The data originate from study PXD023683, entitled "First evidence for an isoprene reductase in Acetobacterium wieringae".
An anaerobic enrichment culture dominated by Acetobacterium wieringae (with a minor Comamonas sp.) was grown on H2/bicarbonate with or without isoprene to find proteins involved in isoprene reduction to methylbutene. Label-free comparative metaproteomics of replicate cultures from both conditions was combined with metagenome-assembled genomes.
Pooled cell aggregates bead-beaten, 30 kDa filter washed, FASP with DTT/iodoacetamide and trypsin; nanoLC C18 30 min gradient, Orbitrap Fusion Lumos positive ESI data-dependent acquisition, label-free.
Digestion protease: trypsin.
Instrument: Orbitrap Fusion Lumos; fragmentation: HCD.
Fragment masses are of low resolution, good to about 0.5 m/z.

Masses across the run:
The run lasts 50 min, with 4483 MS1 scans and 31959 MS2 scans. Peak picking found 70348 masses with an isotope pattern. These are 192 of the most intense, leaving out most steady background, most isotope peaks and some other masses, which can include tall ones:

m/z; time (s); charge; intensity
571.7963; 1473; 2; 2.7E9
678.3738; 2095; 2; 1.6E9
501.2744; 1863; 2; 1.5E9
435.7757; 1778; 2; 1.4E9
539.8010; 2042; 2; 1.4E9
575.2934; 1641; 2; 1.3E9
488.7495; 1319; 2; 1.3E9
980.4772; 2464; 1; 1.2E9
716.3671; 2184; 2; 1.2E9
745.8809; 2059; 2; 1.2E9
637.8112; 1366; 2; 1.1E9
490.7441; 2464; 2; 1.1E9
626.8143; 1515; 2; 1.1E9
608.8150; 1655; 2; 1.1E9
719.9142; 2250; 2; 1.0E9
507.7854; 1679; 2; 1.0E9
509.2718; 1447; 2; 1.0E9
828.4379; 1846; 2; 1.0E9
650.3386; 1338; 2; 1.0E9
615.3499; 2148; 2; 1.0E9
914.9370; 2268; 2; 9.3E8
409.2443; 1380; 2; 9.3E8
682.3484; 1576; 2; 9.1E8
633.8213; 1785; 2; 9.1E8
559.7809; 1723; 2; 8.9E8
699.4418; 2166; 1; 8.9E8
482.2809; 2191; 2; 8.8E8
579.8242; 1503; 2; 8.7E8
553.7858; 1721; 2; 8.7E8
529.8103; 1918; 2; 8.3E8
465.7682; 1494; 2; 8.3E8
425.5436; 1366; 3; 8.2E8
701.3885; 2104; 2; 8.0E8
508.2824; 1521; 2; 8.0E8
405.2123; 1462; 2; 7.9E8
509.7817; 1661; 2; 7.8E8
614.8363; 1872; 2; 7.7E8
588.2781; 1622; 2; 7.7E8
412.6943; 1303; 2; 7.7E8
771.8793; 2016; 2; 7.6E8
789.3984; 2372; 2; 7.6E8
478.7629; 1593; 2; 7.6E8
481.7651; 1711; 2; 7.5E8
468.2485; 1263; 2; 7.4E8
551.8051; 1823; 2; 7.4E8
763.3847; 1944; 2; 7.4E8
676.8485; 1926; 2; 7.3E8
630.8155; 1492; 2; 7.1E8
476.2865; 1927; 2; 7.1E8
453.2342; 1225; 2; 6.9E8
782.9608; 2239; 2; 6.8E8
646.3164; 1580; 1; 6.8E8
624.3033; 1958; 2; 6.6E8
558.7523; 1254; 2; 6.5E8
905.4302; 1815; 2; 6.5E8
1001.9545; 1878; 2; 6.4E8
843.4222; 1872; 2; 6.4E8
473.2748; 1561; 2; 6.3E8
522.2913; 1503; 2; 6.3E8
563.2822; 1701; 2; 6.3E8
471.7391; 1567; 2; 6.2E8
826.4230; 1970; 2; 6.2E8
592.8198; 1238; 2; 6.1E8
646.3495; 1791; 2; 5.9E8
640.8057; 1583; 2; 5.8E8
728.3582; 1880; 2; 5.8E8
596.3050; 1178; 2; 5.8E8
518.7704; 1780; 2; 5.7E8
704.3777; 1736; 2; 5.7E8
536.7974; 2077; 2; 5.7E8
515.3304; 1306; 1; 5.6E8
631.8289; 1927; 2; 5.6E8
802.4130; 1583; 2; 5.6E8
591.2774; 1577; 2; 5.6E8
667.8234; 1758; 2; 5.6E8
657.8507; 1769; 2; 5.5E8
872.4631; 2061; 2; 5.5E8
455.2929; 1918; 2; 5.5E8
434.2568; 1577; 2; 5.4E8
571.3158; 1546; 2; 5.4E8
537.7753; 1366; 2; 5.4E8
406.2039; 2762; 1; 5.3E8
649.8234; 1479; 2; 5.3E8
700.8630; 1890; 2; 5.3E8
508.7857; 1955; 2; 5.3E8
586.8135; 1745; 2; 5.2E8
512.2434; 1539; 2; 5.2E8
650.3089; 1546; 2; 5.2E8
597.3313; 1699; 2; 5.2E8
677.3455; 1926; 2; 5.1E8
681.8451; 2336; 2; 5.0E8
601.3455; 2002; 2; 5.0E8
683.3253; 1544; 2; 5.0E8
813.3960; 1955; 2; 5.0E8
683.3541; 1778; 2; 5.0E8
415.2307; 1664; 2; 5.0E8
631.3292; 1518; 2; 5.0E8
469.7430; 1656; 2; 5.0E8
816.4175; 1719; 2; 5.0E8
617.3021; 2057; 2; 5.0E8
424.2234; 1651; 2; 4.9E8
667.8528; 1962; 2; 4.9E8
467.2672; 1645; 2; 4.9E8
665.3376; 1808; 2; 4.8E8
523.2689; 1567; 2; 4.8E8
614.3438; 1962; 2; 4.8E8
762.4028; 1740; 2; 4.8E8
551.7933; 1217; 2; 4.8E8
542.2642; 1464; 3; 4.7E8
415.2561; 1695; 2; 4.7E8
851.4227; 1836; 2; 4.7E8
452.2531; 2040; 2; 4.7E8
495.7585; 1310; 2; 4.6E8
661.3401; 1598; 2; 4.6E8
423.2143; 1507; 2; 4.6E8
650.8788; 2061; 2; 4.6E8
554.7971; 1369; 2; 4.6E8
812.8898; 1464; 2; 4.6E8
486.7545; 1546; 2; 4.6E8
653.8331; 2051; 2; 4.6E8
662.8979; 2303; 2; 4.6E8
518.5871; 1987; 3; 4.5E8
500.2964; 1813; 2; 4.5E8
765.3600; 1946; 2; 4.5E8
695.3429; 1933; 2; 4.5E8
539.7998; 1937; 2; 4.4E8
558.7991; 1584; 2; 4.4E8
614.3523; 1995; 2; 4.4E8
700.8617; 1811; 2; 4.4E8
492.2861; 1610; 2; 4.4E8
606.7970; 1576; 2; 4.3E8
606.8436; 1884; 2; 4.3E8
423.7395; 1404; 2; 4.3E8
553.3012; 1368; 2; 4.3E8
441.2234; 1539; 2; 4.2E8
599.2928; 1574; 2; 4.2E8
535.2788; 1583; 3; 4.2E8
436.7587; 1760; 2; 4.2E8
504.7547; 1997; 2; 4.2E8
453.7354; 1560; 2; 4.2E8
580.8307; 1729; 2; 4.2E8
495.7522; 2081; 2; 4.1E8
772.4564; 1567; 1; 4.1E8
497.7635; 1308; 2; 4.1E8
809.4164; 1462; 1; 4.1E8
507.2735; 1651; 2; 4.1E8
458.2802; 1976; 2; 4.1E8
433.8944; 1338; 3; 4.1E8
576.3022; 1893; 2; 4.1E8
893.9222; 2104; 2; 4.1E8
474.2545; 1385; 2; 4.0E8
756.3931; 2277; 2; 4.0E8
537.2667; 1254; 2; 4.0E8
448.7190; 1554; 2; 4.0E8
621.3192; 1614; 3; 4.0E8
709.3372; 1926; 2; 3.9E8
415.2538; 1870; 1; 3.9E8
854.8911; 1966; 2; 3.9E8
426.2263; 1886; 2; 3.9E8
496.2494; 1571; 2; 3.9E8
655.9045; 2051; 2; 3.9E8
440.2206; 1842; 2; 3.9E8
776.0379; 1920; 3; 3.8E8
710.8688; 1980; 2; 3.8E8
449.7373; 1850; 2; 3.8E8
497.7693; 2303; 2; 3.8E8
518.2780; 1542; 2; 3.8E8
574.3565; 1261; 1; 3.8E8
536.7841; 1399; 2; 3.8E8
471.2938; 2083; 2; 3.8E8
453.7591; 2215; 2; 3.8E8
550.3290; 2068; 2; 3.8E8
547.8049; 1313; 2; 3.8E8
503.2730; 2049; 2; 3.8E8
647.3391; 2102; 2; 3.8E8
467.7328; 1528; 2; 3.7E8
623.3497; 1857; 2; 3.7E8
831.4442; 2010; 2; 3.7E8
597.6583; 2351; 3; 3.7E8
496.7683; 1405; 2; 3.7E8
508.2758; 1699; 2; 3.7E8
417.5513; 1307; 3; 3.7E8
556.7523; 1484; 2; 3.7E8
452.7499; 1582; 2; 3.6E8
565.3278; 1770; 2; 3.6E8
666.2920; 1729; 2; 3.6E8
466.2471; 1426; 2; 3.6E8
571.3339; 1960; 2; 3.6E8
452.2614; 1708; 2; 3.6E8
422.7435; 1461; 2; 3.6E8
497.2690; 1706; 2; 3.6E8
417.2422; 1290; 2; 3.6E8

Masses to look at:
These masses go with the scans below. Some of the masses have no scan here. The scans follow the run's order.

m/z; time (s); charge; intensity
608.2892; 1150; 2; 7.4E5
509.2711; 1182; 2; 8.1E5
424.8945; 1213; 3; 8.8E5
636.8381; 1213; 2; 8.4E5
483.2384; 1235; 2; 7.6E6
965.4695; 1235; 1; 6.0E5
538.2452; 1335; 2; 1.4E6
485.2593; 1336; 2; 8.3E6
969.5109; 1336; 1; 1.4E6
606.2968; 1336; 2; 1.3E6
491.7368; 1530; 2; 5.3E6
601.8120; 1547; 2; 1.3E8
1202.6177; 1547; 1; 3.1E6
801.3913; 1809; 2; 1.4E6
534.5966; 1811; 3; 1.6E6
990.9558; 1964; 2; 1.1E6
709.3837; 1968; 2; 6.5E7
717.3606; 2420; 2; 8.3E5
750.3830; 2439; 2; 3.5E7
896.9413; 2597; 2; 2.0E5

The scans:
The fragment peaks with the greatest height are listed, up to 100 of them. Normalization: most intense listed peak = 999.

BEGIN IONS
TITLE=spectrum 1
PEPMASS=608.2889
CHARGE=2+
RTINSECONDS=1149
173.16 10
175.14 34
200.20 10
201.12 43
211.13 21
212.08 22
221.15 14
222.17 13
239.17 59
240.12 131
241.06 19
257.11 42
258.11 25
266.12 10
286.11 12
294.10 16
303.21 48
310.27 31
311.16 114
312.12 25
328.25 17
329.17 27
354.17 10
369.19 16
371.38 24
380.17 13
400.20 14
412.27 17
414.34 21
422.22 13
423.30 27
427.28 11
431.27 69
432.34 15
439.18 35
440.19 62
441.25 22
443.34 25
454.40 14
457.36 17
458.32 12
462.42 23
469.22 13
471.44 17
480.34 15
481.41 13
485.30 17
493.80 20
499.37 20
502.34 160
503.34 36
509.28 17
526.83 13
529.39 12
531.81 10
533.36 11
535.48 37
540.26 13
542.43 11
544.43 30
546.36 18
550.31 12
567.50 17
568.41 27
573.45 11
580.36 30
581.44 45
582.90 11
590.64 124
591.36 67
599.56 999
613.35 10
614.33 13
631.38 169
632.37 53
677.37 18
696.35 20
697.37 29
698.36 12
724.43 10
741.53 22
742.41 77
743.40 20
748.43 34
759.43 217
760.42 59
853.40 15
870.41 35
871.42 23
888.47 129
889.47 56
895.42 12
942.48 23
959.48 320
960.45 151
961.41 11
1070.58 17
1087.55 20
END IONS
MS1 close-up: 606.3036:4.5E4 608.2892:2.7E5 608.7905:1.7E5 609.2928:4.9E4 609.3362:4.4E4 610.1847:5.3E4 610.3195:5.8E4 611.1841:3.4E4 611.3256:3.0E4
Ion assignments: 599.56 -> precursor-H2O++, 959.48 -> y8+, 759.43 -> y6+, 631.38 -> y5+, 502.34 -> y4+, 960.45 -> y8+ iso1, 240.12 -> b2-NH3+, 888.47 -> y7+, 311.16 -> b3-NH3+, 742.41 -> y6-NH3+, 431.27 -> y3+, 440.19 -> b4-NH3+, 760.42 -> y6+ iso1, 239.17 -> b2-H2O+, 889.47 -> y7+ iso1, 632.37 -> y5+ iso1, 303.21 -> y2+, 257.11 -> b2+, 503.34 -> y4+ iso1, 439.18 -> b4-H2O+, 870.41 -> y7-H2O+, 175.14 -> y1+, 310.27 -> b3-H2O+, 544.43 -> y9++, 697.37 -> b6-NH3+, 942.48 -> y8-NH3+, 441.25 -> b4-NH3+ iso1, 414.34 -> y3-NH3+, 1087.55 -> y9+, 696.35 -> b6-H2O+, 743.40 -> y6-NH3+ iso1, 432.34 -> y3+ iso1, 698.36 -> b6-NH3+ iso1
First choice: QQAEQEAQQR
Probability correct: 99%

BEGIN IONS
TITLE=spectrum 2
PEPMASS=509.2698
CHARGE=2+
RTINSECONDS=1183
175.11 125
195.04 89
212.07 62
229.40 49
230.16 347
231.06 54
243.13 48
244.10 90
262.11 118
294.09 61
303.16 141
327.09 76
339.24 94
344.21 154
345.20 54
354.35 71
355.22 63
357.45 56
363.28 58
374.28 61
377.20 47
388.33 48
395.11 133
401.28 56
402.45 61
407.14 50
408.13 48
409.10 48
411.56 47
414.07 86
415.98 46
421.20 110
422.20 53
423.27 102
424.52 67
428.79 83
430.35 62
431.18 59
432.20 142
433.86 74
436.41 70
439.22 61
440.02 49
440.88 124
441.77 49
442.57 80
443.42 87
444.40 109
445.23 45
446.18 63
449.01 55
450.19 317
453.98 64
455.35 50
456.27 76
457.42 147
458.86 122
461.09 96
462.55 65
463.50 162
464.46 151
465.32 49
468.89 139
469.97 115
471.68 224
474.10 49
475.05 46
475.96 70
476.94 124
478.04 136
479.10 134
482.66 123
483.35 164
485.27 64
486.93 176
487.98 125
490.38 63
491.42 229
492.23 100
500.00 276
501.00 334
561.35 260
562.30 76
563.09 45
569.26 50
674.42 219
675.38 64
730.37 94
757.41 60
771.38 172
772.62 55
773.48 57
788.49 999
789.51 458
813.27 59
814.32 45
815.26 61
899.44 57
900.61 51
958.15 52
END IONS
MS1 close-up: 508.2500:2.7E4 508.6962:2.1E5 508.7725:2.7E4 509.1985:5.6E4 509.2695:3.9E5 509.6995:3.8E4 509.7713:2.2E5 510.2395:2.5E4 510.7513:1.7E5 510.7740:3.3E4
Ion assignments: 788.49 -> y6+, 789.51 -> y6+ iso1, 230.16 -> b2+, 561.35 -> y4+, 674.42 -> y5+, 344.21 -> b3+, 457.42 -> b4+, 432.20 -> y3+, 303.16 -> y2+, 175.11 -> y1+, 458.86 -> y7++, 327.09 -> b3-NH3+, 562.30 -> y4+ iso1, 675.38 -> y5+ iso1, 212.07 -> b2-H2O+, 439.22 -> b4-H2O+, 569.26 -> b5-NH3+
First choice: TQNIEEKR
Probability correct: 99%

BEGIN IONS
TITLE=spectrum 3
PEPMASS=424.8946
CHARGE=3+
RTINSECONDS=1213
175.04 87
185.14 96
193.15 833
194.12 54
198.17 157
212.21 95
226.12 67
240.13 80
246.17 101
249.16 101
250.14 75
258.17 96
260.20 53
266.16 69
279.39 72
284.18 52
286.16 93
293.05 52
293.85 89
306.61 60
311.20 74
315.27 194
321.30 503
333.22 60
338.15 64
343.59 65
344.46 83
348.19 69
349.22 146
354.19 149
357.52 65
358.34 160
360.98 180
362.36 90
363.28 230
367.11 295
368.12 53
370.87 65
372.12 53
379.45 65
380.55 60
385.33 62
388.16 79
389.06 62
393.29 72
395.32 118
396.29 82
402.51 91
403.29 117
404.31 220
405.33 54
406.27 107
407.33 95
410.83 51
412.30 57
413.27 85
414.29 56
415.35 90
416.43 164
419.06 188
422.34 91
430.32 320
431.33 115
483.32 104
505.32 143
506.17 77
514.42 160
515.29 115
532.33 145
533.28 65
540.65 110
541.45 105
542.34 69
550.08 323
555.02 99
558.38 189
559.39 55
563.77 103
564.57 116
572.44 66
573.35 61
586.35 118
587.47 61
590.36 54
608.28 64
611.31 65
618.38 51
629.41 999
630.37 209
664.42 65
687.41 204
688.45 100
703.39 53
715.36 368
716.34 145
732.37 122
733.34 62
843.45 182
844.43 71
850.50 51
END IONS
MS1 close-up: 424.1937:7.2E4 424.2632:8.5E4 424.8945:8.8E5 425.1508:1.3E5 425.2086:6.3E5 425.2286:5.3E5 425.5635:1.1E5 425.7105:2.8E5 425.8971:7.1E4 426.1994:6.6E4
Ion assignments: 715.36 -> b5+, 430.32 -> y4+, 687.41 -> y6+, 315.27 -> y3-H2O+, 558.38 -> y5+, 419.06 -> precursor-H2O+++, 843.45 -> b6+, 358.34 -> b5++, 514.42 -> b8++, 716.34 -> b5+ iso1, 586.35 -> b4+, 431.33 -> y4+ iso1, 563.77 -> b9++, 246.17 -> y2+, 688.45 -> y6+ iso1, 258.17 -> a2+, 212.21 -> b3++, 286.16 -> b2+, 422.34 -> b6++, 293.85 -> b4++, 413.27 -> y4-NH3+ or b6-H2O++, 344.46 -> y6++, 844.43 -> b6+ iso1, 587.47 -> b4+ iso1, 333.22 -> y3+, 412.30 -> y4-H2O+, 559.39 -> y5+ iso1, 850.50 -> y7+
First choice: REHYEKPSVK
Probability correct: 99%

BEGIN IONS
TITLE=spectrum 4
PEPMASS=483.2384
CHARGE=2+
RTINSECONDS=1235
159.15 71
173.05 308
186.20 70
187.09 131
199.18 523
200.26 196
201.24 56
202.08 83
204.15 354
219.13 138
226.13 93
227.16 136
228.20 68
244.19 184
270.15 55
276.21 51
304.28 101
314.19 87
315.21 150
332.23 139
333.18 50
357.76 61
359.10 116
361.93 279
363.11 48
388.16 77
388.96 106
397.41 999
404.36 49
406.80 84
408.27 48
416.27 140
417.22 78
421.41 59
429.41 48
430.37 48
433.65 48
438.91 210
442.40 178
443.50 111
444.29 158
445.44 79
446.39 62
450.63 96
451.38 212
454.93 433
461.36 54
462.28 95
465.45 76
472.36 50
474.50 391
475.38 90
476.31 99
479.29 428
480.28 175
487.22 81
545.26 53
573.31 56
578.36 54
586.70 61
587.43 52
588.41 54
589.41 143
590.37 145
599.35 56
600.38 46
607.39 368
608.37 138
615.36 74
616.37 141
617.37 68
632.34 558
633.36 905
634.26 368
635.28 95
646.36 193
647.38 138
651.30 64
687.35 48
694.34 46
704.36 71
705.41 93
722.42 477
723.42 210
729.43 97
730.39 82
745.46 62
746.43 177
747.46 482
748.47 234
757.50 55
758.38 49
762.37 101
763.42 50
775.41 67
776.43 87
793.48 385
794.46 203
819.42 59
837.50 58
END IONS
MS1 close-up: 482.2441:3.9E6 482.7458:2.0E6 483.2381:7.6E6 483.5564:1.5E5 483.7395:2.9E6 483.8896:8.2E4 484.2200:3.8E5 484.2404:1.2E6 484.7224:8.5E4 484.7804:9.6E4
Ion assignments: 397.41 -> y7++, 722.42 -> y6+, 454.93 -> y8++, 479.29 -> y4+, 474.50 -> precursor-H2O++, 793.48 -> y7+, 607.39 -> y5+, 204.15 -> y2+, 173.05 -> b2+, 361.93 -> y6++, 723.42 -> y6+ iso1, 794.46 -> y7+ iso1, 244.19 -> b3+, 480.28 -> y4+ iso1, 315.21 -> y3-NH3+, 590.37 -> y5-NH3+, 616.37 -> b6-H2O+, 332.23 -> y3+, 608.37 -> y5+ iso1, 187.09 -> y2-NH3+, 359.10 -> b4+, 304.28 -> y5++, 762.37 -> b7+, 462.28 -> y4-NH3+, 705.41 -> y6-NH3+, 226.13 -> b3-H2O+, 314.19 -> y3-H2O+, 776.43 -> y7-NH3+, 487.22 -> b5+, 704.36 -> y6-H2O+, 186.20 -> y2-H2O+, 775.41 -> y7-H2O+, 819.42 -> b8+, 763.42 -> b7+ iso1
First choice: GDADKFQGK
Probability correct: 99%

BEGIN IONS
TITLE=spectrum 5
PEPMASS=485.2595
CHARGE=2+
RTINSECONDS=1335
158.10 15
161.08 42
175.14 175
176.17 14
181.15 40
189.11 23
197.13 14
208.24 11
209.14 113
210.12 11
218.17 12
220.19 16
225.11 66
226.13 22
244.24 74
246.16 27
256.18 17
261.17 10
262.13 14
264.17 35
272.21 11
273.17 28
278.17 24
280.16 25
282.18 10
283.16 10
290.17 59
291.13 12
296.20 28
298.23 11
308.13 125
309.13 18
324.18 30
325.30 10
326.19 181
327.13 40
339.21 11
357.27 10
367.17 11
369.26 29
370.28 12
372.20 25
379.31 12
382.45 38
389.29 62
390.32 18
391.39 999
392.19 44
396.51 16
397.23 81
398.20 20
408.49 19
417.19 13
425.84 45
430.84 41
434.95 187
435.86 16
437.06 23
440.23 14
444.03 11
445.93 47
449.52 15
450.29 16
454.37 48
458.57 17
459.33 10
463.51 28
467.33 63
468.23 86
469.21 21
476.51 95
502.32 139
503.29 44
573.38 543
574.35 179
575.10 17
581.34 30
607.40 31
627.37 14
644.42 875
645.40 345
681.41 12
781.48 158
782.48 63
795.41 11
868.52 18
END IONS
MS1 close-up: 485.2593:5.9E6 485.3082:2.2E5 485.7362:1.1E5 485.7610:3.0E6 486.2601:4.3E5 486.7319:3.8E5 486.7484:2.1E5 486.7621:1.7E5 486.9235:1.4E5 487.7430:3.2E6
Ion assignments: 391.39 -> y7++, 644.42 -> y6+, 573.38 -> y5+, 645.40 -> y6+ iso1, 434.95 -> y8++, 326.19 -> b3+, 574.35 -> y5+ iso1, 175.14 -> y1+, 781.48 -> y7+, 502.32 -> y4+, 308.13 -> b3-H2O+, 476.51 -> precursor-H2O++, 468.23 -> b5+, 397.23 -> b4+, 782.48 -> y7+ iso1, 389.29 -> y3+, 290.17 -> y2+, 503.29 -> y4+ iso1, 161.08 -> a2+, 581.34 -> b6+, 369.26 -> a4+, 273.17 -> y2-NH3+, 372.20 -> y3-NH3+, 189.11 -> b2+, 469.21 -> b5+ iso1, 398.20 -> b4+ iso1, 390.32 -> y3+ iso1
First choice: TSHAALVDR
Probability correct: 99%

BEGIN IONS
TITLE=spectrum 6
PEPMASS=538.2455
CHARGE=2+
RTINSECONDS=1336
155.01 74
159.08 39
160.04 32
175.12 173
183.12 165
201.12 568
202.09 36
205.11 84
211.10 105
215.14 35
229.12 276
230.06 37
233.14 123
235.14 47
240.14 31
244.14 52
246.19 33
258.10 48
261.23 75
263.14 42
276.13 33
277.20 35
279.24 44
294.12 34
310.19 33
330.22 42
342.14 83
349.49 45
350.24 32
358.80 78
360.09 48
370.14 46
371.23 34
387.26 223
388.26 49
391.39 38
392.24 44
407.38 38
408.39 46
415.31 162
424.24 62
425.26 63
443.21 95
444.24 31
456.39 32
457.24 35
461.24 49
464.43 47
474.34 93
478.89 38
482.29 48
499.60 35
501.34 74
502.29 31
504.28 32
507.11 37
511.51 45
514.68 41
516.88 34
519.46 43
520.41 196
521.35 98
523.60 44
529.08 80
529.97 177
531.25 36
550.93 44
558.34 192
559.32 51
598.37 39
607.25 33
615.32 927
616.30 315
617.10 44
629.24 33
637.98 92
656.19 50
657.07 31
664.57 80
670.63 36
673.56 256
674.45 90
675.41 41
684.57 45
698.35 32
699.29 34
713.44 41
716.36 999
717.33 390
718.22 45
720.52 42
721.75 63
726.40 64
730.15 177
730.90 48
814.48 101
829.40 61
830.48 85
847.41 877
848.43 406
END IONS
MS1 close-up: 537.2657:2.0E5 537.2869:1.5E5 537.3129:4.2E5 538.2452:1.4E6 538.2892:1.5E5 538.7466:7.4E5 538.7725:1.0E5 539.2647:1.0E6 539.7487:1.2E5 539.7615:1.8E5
Ion assignments: 716.36 -> y7+, 615.32 -> y6+, 847.41 -> y8+, 201.12 -> a2+, 848.43 -> y8+ iso1, 717.33 -> y7+ iso1, 616.30 -> y6+ iso1, 229.12 -> b2+, 387.26 -> y3+, 558.34 -> y5+, 175.12 -> y1+, 415.31 -> y8-H2O++, 211.10 -> b2-H2O+, 443.21 -> b4-H2O+, 342.14 -> b3-H2O+, 529.08 -> precursor-H2O++, 501.34 -> y4+, 829.40 -> y8-H2O+, 559.32 -> y5+ iso1, 461.24 -> b4+, 388.26 -> y3+ iso1, 360.09 -> b3+, 699.29 -> y7-NH3+, 698.35 -> y7-H2O+, 502.29 -> y4+ iso1, 444.24 -> b4-H2O+ iso1
First choice: EVMTGGNPDR
Probability correct: 99%

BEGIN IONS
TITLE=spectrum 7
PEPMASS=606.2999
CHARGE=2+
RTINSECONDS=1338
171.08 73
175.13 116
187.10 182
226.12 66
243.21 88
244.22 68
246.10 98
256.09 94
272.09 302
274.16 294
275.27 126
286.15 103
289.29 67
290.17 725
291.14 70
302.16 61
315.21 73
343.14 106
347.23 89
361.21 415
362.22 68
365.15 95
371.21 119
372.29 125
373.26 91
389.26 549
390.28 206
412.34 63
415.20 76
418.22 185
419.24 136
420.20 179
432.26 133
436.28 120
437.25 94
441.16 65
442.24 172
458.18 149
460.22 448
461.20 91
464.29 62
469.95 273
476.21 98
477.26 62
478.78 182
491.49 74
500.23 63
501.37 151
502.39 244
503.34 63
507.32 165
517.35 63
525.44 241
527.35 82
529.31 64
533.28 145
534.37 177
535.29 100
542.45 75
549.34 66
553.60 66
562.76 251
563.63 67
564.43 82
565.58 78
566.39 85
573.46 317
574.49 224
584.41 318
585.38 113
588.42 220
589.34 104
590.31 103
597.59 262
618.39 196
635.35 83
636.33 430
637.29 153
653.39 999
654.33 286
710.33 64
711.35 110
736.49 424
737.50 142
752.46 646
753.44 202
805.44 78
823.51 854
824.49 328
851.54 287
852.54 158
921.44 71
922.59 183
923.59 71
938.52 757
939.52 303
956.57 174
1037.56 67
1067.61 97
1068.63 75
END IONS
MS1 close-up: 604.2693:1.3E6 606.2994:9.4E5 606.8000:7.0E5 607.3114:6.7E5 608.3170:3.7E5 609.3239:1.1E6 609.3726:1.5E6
Ion assignments: 823.51 -> b8+, 938.52 -> y8+, 389.26 -> y3+, 736.49 -> y6+, 361.21 -> b4+, 824.49 -> b8+ iso1, 573.46 -> y5+, 939.52 -> y8+ iso1, 274.16 -> b3+, 851.54 -> y7+, 469.95 -> y8++, 597.59 -> precursor-H2O++, 502.39 -> y4+, 390.28 -> y3+ iso1, 534.37 -> y9++, 852.54 -> y7+ iso1, 458.18 -> b5-H2O+, 737.50 -> y6+ iso1, 275.27 -> y2+, 372.29 -> y3-NH3+, 343.14 -> b4-H2O+, 246.10 -> a3+, 476.21 -> b5+, 1067.61 -> y9+, 256.09 -> b3-H2O+, 805.44 -> b8-H2O+, 1068.63 -> y9+ iso1, 921.44 -> y8-NH3+, 362.22 -> b4+ iso1, 1037.56 -> a10+, 710.33 -> b7+, 503.34 -> y4+ iso1
First choice: SGESDYAINKK
Probability correct: 99%

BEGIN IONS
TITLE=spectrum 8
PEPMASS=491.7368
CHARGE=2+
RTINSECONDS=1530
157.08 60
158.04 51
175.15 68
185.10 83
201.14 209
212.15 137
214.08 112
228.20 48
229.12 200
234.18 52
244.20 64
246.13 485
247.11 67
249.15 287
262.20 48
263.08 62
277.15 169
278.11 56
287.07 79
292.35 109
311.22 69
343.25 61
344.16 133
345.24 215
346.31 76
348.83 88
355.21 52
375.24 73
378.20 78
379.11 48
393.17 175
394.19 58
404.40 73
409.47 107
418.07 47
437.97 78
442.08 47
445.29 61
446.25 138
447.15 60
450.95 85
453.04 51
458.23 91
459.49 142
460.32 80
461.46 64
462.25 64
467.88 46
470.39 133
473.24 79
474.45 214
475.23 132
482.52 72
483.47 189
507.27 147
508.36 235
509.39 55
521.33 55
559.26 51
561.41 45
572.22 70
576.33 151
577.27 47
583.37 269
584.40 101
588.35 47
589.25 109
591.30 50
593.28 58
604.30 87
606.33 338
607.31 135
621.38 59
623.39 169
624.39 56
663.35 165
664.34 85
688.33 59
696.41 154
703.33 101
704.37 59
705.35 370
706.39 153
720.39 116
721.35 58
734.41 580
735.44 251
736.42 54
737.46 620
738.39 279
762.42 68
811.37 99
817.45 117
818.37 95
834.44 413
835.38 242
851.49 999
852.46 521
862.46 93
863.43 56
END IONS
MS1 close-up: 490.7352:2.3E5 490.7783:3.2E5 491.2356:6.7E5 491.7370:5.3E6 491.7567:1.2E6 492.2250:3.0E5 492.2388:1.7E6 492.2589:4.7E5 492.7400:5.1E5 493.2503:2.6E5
Ion assignments: 851.49 -> y7+, 737.46 -> y6+, 852.46 -> y7+ iso1, 246.13 -> b2+ or y2+, 834.44 -> y7-NH3+, 606.33 -> y5-NH3+, 738.39 -> y6+ iso1, 835.38 -> y7-NH3+ iso1, 508.36 -> y4+, 345.24 -> y3+, 229.12 -> b2-NH3+, 623.39 -> y5+, 607.31 -> y5-NH3+ iso1, 720.39 -> y6-NH3+ or b6-NH3+, 343.25 -> b3-NH3+, 624.39 -> y5+ iso1, 509.39 -> y4+ iso1
First choice: MNNDYVVK
Probability correct: 99%

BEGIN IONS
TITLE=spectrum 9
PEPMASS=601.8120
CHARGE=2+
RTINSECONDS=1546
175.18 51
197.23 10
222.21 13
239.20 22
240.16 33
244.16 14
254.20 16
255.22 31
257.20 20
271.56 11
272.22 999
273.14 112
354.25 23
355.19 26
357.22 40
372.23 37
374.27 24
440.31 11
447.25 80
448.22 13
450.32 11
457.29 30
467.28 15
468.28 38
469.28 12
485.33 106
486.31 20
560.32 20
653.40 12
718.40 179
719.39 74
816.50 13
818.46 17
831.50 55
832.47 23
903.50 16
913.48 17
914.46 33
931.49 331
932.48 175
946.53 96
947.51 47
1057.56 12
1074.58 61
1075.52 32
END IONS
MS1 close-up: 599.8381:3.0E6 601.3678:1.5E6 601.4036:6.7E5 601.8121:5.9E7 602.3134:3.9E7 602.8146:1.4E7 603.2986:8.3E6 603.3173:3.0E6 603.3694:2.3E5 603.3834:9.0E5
Ion assignments: 272.22 -> y2+, 931.49 -> b8+, 718.40 -> y6+, 932.48 -> b8+ iso1, 485.33 -> b4+, 946.53 -> y8+, 719.39 -> y6+ iso1, 1074.58 -> y9+, 831.50 -> y7+, 175.18 -> y1+, 947.51 -> y8+ iso1, 468.28 -> b4-NH3+, 372.23 -> b3+, 240.16 -> b2-NH3+, 914.46 -> b8-NH3+, 1075.52 -> y9+ iso1, 255.22 -> y2-NH3+, 457.29 -> a4+, 355.19 -> b3-NH3+, 832.47 -> y7+ iso1, 354.25 -> b3-H2O+, 239.20 -> b2-H2O+, 486.31 -> b4+ iso1, 257.20 -> b2+, 913.48 -> b8-H2O+, 467.28 -> b4-H2O+, 816.50 -> b7+, 653.40 -> b6+, 469.28 -> b4-NH3+ iso1
First choice: KQDLPAYDPR
Probability correct: 99%

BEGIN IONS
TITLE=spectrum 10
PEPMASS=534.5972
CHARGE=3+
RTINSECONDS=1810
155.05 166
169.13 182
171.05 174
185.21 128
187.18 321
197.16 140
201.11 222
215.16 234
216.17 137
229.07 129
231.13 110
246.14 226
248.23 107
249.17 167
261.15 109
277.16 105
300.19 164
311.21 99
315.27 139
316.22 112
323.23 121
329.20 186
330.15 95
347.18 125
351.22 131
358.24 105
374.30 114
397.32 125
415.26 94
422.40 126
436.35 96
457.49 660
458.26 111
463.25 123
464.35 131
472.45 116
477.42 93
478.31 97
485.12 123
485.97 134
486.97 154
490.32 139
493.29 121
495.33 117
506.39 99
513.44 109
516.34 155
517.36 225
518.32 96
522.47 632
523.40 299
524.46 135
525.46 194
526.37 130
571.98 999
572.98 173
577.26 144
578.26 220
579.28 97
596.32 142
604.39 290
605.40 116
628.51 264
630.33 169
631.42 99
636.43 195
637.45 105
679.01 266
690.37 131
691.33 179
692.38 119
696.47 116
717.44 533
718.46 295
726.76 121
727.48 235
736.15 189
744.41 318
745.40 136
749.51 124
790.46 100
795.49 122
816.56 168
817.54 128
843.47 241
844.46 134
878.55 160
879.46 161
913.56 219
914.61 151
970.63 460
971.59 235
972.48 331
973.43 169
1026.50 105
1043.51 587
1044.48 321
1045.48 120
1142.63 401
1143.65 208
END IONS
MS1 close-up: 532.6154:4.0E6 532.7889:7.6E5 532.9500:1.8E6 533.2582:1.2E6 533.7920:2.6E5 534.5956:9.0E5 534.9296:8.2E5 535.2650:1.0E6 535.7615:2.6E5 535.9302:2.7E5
Ion assignments: 571.98 -> y10++, 522.47 -> y9++, 1043.51 -> y9+, 1142.63 -> y10+, 972.48 -> y8+ or b9+, 1044.48 -> y9+ iso1, 744.41 -> y6+, 679.01 -> y12++, 628.51 -> y11++, 843.47 -> y7+, 246.14 -> b2+, 1143.65 -> y10+ iso1, 736.15 -> y13++, 329.20 -> b3-H2O+, 630.33 -> y5+ or b6+, 486.97 -> b9++ or y8++, 745.40 -> y6+ iso1, 844.46 -> y7+ iso1, 229.07 -> b2-NH3+, 422.40 -> y7++, 347.18 -> b3+, 493.29 -> y4+, 248.23 -> y2+
First choice: MNTIVAEVNHNMTK
Probability correct: 99%

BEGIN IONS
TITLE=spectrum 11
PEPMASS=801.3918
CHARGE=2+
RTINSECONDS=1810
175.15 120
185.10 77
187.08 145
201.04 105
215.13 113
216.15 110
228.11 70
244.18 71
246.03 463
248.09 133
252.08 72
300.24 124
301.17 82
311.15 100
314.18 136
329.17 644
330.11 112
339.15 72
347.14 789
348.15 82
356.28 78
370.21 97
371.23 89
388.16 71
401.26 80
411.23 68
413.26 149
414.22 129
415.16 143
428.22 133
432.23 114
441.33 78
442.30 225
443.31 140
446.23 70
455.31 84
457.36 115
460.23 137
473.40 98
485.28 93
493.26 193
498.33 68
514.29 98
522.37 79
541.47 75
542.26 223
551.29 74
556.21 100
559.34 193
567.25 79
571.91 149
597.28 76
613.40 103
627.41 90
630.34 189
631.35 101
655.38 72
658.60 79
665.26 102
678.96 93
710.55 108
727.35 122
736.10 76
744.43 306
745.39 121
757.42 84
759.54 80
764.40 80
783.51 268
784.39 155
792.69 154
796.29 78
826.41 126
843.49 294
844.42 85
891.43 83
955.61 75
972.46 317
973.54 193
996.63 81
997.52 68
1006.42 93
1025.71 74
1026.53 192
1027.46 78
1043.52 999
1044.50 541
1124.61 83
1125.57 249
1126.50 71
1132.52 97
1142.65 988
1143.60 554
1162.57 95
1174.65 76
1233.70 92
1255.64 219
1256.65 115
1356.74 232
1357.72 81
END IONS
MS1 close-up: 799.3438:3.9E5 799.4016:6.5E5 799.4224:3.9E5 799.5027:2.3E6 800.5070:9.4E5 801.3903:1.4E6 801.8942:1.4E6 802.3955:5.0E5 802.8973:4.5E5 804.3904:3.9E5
The same neutral mass as scan 10, at another charge and at about the same time. The peaks in common include that scan's y6+, y7+, y9+, y9++, y10+, y10++, y12++ and y13++.
Ion assignments: 1043.52 -> y9+, 1142.65 -> y10+, 347.14 -> b3+, 329.17 -> b3-H2O+, 1143.60 -> y10+ iso1, 1044.50 -> y9+ iso1, 246.03 -> b2+, 972.46 -> y8+, 744.43 -> y6+, 843.49 -> y7+, 1125.57 -> y10-NH3+, 1356.74 -> y12+, 442.30 -> b4-H2O+, 542.26 -> b5-NH3+, 1255.64 -> y11+, 559.34 -> b5+, 973.54 -> y8+ iso1, 493.26 -> y4+, 1026.53 -> y9-NH3+, 630.34 -> y5+ or b6+, 792.69 -> precursor-H2O++, 571.91 -> y10++, 460.23 -> b4+, 248.09 -> y2+, 826.41 -> y7-NH3+, 727.35 -> y6-NH3+, 745.39 -> y6+ iso1, 1256.65 -> y11+ iso1, 432.23 -> a4+, 613.40 -> b6-NH3+, 678.96 -> y12++, 844.42 -> y7+ iso1, 1124.61 -> y10-H2O+, 1357.72 -> y12+ iso1, 759.54 -> b7+, 522.37 -> y9++, 1027.46 -> y9-NH3+ iso1, 736.10 -> y13++, 1126.50 -> y10-NH3+ iso1, 228.11 -> b2-H2O+
First choice: MNTIVAEVNHNMTK
Probability correct: 99%

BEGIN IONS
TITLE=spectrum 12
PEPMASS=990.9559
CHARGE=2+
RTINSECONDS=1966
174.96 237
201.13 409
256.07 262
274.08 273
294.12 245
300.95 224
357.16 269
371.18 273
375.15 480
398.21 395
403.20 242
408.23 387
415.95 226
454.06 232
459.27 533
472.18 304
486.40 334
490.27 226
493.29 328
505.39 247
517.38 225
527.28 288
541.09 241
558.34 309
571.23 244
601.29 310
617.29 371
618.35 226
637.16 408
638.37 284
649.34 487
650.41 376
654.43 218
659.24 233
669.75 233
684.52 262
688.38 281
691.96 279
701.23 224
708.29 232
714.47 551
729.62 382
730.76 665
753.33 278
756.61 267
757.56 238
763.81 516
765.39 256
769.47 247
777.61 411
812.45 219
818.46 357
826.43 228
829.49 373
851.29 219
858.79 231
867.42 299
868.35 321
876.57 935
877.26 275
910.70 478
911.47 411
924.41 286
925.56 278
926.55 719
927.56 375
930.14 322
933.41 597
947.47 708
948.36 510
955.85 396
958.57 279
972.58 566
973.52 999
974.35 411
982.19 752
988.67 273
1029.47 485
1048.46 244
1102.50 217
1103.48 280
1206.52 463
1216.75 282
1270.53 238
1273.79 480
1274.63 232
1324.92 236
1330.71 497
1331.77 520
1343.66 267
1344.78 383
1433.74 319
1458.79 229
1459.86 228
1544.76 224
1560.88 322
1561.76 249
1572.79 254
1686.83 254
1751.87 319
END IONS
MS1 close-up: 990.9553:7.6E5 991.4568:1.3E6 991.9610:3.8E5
Ion assignments: 982.19 -> precursor-H2O++, 926.55 -> y18++, 714.47 -> y7+, 459.27 -> y4+, 1029.47 -> y10+, 1273.79 -> y12+, 637.16 -> b6+, 1344.78 -> y13+, 829.49 -> y8+, 1560.88 -> y15+, 558.34 -> y5+, 958.57 -> y9+, 371.18 -> y3-NH3+, 274.08 -> b3+, 256.07 -> b3-H2O+, 1561.76 -> y15+ iso1, 403.20 -> b4-H2O+, 708.29 -> b7+, 1274.63 -> y12+ iso1, 490.27 -> b5-H2O+, 812.45 -> y8-NH3+
First choice: ESGFSEADEAEDGVVALQK
Probability correct: 99%

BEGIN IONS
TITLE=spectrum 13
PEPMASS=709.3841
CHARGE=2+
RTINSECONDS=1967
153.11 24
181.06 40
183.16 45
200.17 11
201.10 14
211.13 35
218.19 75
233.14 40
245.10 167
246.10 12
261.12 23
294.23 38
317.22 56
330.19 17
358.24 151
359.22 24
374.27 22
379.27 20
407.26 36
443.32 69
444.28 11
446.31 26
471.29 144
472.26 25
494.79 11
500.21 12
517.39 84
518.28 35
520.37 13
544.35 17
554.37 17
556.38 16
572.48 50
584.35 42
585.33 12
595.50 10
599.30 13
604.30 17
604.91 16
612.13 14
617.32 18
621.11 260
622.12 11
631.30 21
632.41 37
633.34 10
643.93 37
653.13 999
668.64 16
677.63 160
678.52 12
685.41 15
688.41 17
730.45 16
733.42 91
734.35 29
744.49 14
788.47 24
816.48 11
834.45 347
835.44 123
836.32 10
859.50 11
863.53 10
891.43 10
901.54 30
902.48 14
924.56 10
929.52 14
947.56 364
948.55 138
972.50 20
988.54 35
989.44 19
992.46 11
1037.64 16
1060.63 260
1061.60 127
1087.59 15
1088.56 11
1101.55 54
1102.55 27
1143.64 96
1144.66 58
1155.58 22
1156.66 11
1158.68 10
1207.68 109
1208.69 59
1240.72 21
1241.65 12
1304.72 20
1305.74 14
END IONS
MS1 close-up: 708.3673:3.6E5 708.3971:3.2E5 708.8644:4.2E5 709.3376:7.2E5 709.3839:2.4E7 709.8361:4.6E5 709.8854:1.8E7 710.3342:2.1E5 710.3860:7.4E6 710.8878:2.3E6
Ion assignments: 653.13 -> y12++, 947.56 -> y9+, 834.45 -> y8+, 1060.63 -> y10+, 358.24 -> b3+, 471.29 -> b4+, 948.55 -> y9+ iso1, 1061.60 -> y10+ iso1, 835.44 -> y8+ iso1, 1207.68 -> y11+, 733.42 -> y7+, 517.39 -> y5+, 218.19 -> y2+, 443.32 -> a4+, 1208.69 -> y11+ iso1, 317.22 -> y3+, 1101.55 -> b10+, 183.16 -> a2+, 584.35 -> b5+, 643.93 -> y12-H2O++, 632.41 -> y6+, 211.13 -> b2+, 518.28 -> y5+ iso1, 901.54 -> b8+, 734.35 -> y7+ iso1, 1102.55 -> b10+ iso1, 446.31 -> y4+, 472.26 -> b4+ iso1, 359.22 -> b3+ iso1, 1304.72 -> y12+, 902.48 -> b8+ iso1, 1305.74 -> y12+ iso1, 585.33 -> b5+ iso1, 633.34 -> y6+ iso1
First choice: IPM(ox)IITTDAEVAK
Probability correct: 99%

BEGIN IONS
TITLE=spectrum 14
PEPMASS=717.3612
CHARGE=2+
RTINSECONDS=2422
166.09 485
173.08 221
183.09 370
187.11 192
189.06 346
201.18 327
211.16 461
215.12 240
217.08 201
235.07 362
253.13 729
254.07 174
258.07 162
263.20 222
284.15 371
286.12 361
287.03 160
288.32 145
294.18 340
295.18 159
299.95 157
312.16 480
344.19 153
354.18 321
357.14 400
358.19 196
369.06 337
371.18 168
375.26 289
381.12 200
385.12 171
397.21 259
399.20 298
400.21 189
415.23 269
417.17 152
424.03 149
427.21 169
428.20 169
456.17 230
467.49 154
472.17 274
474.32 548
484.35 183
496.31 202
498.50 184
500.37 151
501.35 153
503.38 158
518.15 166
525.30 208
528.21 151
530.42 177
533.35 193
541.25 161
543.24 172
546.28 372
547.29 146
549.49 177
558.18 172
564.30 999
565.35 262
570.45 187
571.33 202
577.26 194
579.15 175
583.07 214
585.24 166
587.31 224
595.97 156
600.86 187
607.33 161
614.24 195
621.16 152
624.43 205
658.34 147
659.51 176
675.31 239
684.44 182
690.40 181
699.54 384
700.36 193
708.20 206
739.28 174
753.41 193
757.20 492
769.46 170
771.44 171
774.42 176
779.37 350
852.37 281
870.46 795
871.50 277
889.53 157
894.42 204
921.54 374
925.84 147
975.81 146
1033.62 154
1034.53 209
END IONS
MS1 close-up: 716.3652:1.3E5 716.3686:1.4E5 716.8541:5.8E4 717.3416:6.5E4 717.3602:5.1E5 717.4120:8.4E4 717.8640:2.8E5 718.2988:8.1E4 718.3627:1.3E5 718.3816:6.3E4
Ion assignments: 564.30 -> y5+, 870.46 -> b9+, 253.13 -> y2+, 474.32 -> b5+, 757.20 -> b8+, 166.09 -> y1+, 354.18 -> y3+, 871.50 -> b9+ iso1, 565.35 -> y5+ iso1, 456.17 -> b5-H2O+, 571.33 -> b6+, 187.11 -> b2+, 774.42 -> y7-H2O+, 258.07 -> b3+
First choice: VSADTPADIPLTSF
Probability correct: 99%

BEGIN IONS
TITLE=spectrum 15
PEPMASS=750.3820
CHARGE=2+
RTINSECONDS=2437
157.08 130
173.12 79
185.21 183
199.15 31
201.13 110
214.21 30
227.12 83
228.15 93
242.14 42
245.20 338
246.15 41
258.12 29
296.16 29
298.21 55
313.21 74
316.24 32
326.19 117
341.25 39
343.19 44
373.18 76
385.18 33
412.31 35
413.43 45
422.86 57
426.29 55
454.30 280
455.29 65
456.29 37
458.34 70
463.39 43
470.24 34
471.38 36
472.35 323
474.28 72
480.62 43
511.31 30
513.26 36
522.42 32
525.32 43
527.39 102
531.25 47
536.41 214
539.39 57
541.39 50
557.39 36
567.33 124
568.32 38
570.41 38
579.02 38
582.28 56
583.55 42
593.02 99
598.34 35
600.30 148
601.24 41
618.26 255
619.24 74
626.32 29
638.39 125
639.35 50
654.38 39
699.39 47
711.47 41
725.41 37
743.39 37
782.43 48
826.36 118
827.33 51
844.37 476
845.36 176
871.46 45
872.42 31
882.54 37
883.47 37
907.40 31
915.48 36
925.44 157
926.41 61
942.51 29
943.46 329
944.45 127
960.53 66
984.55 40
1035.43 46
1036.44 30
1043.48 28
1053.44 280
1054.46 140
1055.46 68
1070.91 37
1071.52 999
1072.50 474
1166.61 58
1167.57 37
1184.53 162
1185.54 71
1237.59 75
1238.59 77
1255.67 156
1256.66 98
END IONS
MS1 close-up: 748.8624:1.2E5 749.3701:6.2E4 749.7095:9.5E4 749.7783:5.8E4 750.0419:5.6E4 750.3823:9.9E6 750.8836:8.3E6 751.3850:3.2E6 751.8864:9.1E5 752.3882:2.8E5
Ion assignments: 1071.52 -> b11+, 844.37 -> b9+, 1072.50 -> b11+ iso1, 245.20 -> y2+, 943.46 -> b10+, 1053.44 -> b11-H2O+, 618.26 -> b7+, 845.36 -> b9+ iso1, 1184.53 -> b12+, 925.44 -> b10-H2O+, 1255.67 -> b13+, 600.30 -> b7-H2O+, 944.45 -> b10+ iso1, 638.39 -> y6-H2O+, 826.36 -> b9-H2O+, 201.13 -> b2+, 1256.66 -> b13+ iso1, 228.15 -> y2-NH3+, 227.12 -> y2-H2O+, 173.12 -> a2+, 1238.59 -> b13-NH3+, 373.18 -> b4+, 1237.59 -> b13-H2O+, 619.24 -> b7+ iso1, 474.28 -> b5+, 1185.54 -> b12+ iso1, 926.41 -> b10-H2O+ iso1, 1166.61 -> b12-H2O+, 539.39 -> y5-H2O+, 298.21 -> y3-H2O+, 827.33 -> b9-H2O+ iso1, 531.25 -> b6+, 601.24 -> b7-H2O+ iso1, 882.54 -> y8+, 557.39 -> y5+, 513.26 -> b6-H2O+, 915.48 -> a10+, 316.24 -> y3+, 258.12 -> b3+, 1043.48 -> a11+
First choice: AEGDTGSPEVQIALL
Probability correct: 99%

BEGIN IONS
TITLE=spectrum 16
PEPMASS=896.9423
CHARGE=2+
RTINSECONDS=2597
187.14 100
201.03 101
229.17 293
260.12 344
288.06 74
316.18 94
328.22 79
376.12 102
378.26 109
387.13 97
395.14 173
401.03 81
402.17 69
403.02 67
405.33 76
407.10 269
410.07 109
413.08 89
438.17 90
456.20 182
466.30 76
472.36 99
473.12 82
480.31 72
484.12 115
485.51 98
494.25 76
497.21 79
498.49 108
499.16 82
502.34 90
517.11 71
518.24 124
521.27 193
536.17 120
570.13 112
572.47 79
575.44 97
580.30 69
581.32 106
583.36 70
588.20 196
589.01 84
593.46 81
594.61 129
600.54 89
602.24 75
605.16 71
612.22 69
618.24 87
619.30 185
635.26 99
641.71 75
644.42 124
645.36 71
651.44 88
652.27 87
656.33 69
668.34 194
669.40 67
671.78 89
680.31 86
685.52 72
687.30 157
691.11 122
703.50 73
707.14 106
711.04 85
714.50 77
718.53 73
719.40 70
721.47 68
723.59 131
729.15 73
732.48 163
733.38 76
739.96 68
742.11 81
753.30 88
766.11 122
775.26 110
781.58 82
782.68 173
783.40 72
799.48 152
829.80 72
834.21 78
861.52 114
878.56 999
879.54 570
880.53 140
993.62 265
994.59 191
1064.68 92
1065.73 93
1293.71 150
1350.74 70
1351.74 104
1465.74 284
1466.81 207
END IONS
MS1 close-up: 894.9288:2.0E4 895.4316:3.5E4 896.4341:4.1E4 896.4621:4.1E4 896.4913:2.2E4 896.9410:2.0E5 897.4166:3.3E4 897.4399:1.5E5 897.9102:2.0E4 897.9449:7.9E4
Ion assignments: 878.56 -> y7+, 879.54 -> y7+ iso1, 260.12 -> y2+, 229.17 -> b2+, 1465.74 -> y13+, 993.62 -> y8+, 1466.81 -> y13+ iso1, 668.34 -> y5+, 521.27 -> y4+, 994.59 -> y8+ iso1, 1293.71 -> y11+, 861.52 -> y7-NH3+, 472.36 -> a5+, 1064.68 -> y9+, 781.58 -> y6+, 328.22 -> b3+, 783.40 -> b8-NH3+, 1350.74 -> y12+, 669.40 -> y5+ iso1
First choice: IDVN(deam)GDNADPLFNFLK
Probability correct: 85%
Next best: IDVNGDN(deam)ADPLFNFLK (confidence 15%)
These differ only in where the modification sits.

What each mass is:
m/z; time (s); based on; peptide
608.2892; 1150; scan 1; QQAEQEAQQR
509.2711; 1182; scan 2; TQNIEEKR
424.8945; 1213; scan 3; REHYEKPSVK
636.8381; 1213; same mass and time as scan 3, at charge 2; REHYEKPSVK
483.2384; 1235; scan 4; GDADKFQGK
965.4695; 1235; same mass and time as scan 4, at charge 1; GDADKFQGK
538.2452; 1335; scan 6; EVMTGGNPDR
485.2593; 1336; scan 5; TSHAALVDR
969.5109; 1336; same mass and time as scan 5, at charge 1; TSHAALVDR
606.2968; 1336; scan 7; SGESDYAINKK
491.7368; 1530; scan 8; MNNDYVVK
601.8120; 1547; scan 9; KQDLPAYDPR
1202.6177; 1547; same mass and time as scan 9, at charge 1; KQDLPAYDPR
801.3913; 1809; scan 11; MNTIVAEVNHNMTK
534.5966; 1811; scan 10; MNTIVAEVNHNMTK
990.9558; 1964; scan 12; ESGFSEADEAEDGVVALQK
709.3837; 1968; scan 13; IPM(ox)IITTDAEVAK
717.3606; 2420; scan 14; VSADTPADIPLTSF
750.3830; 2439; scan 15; AEGDTGSPEVQIALL
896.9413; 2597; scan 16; IDVN(deam)GDNADPLFNFLK (site uncertain)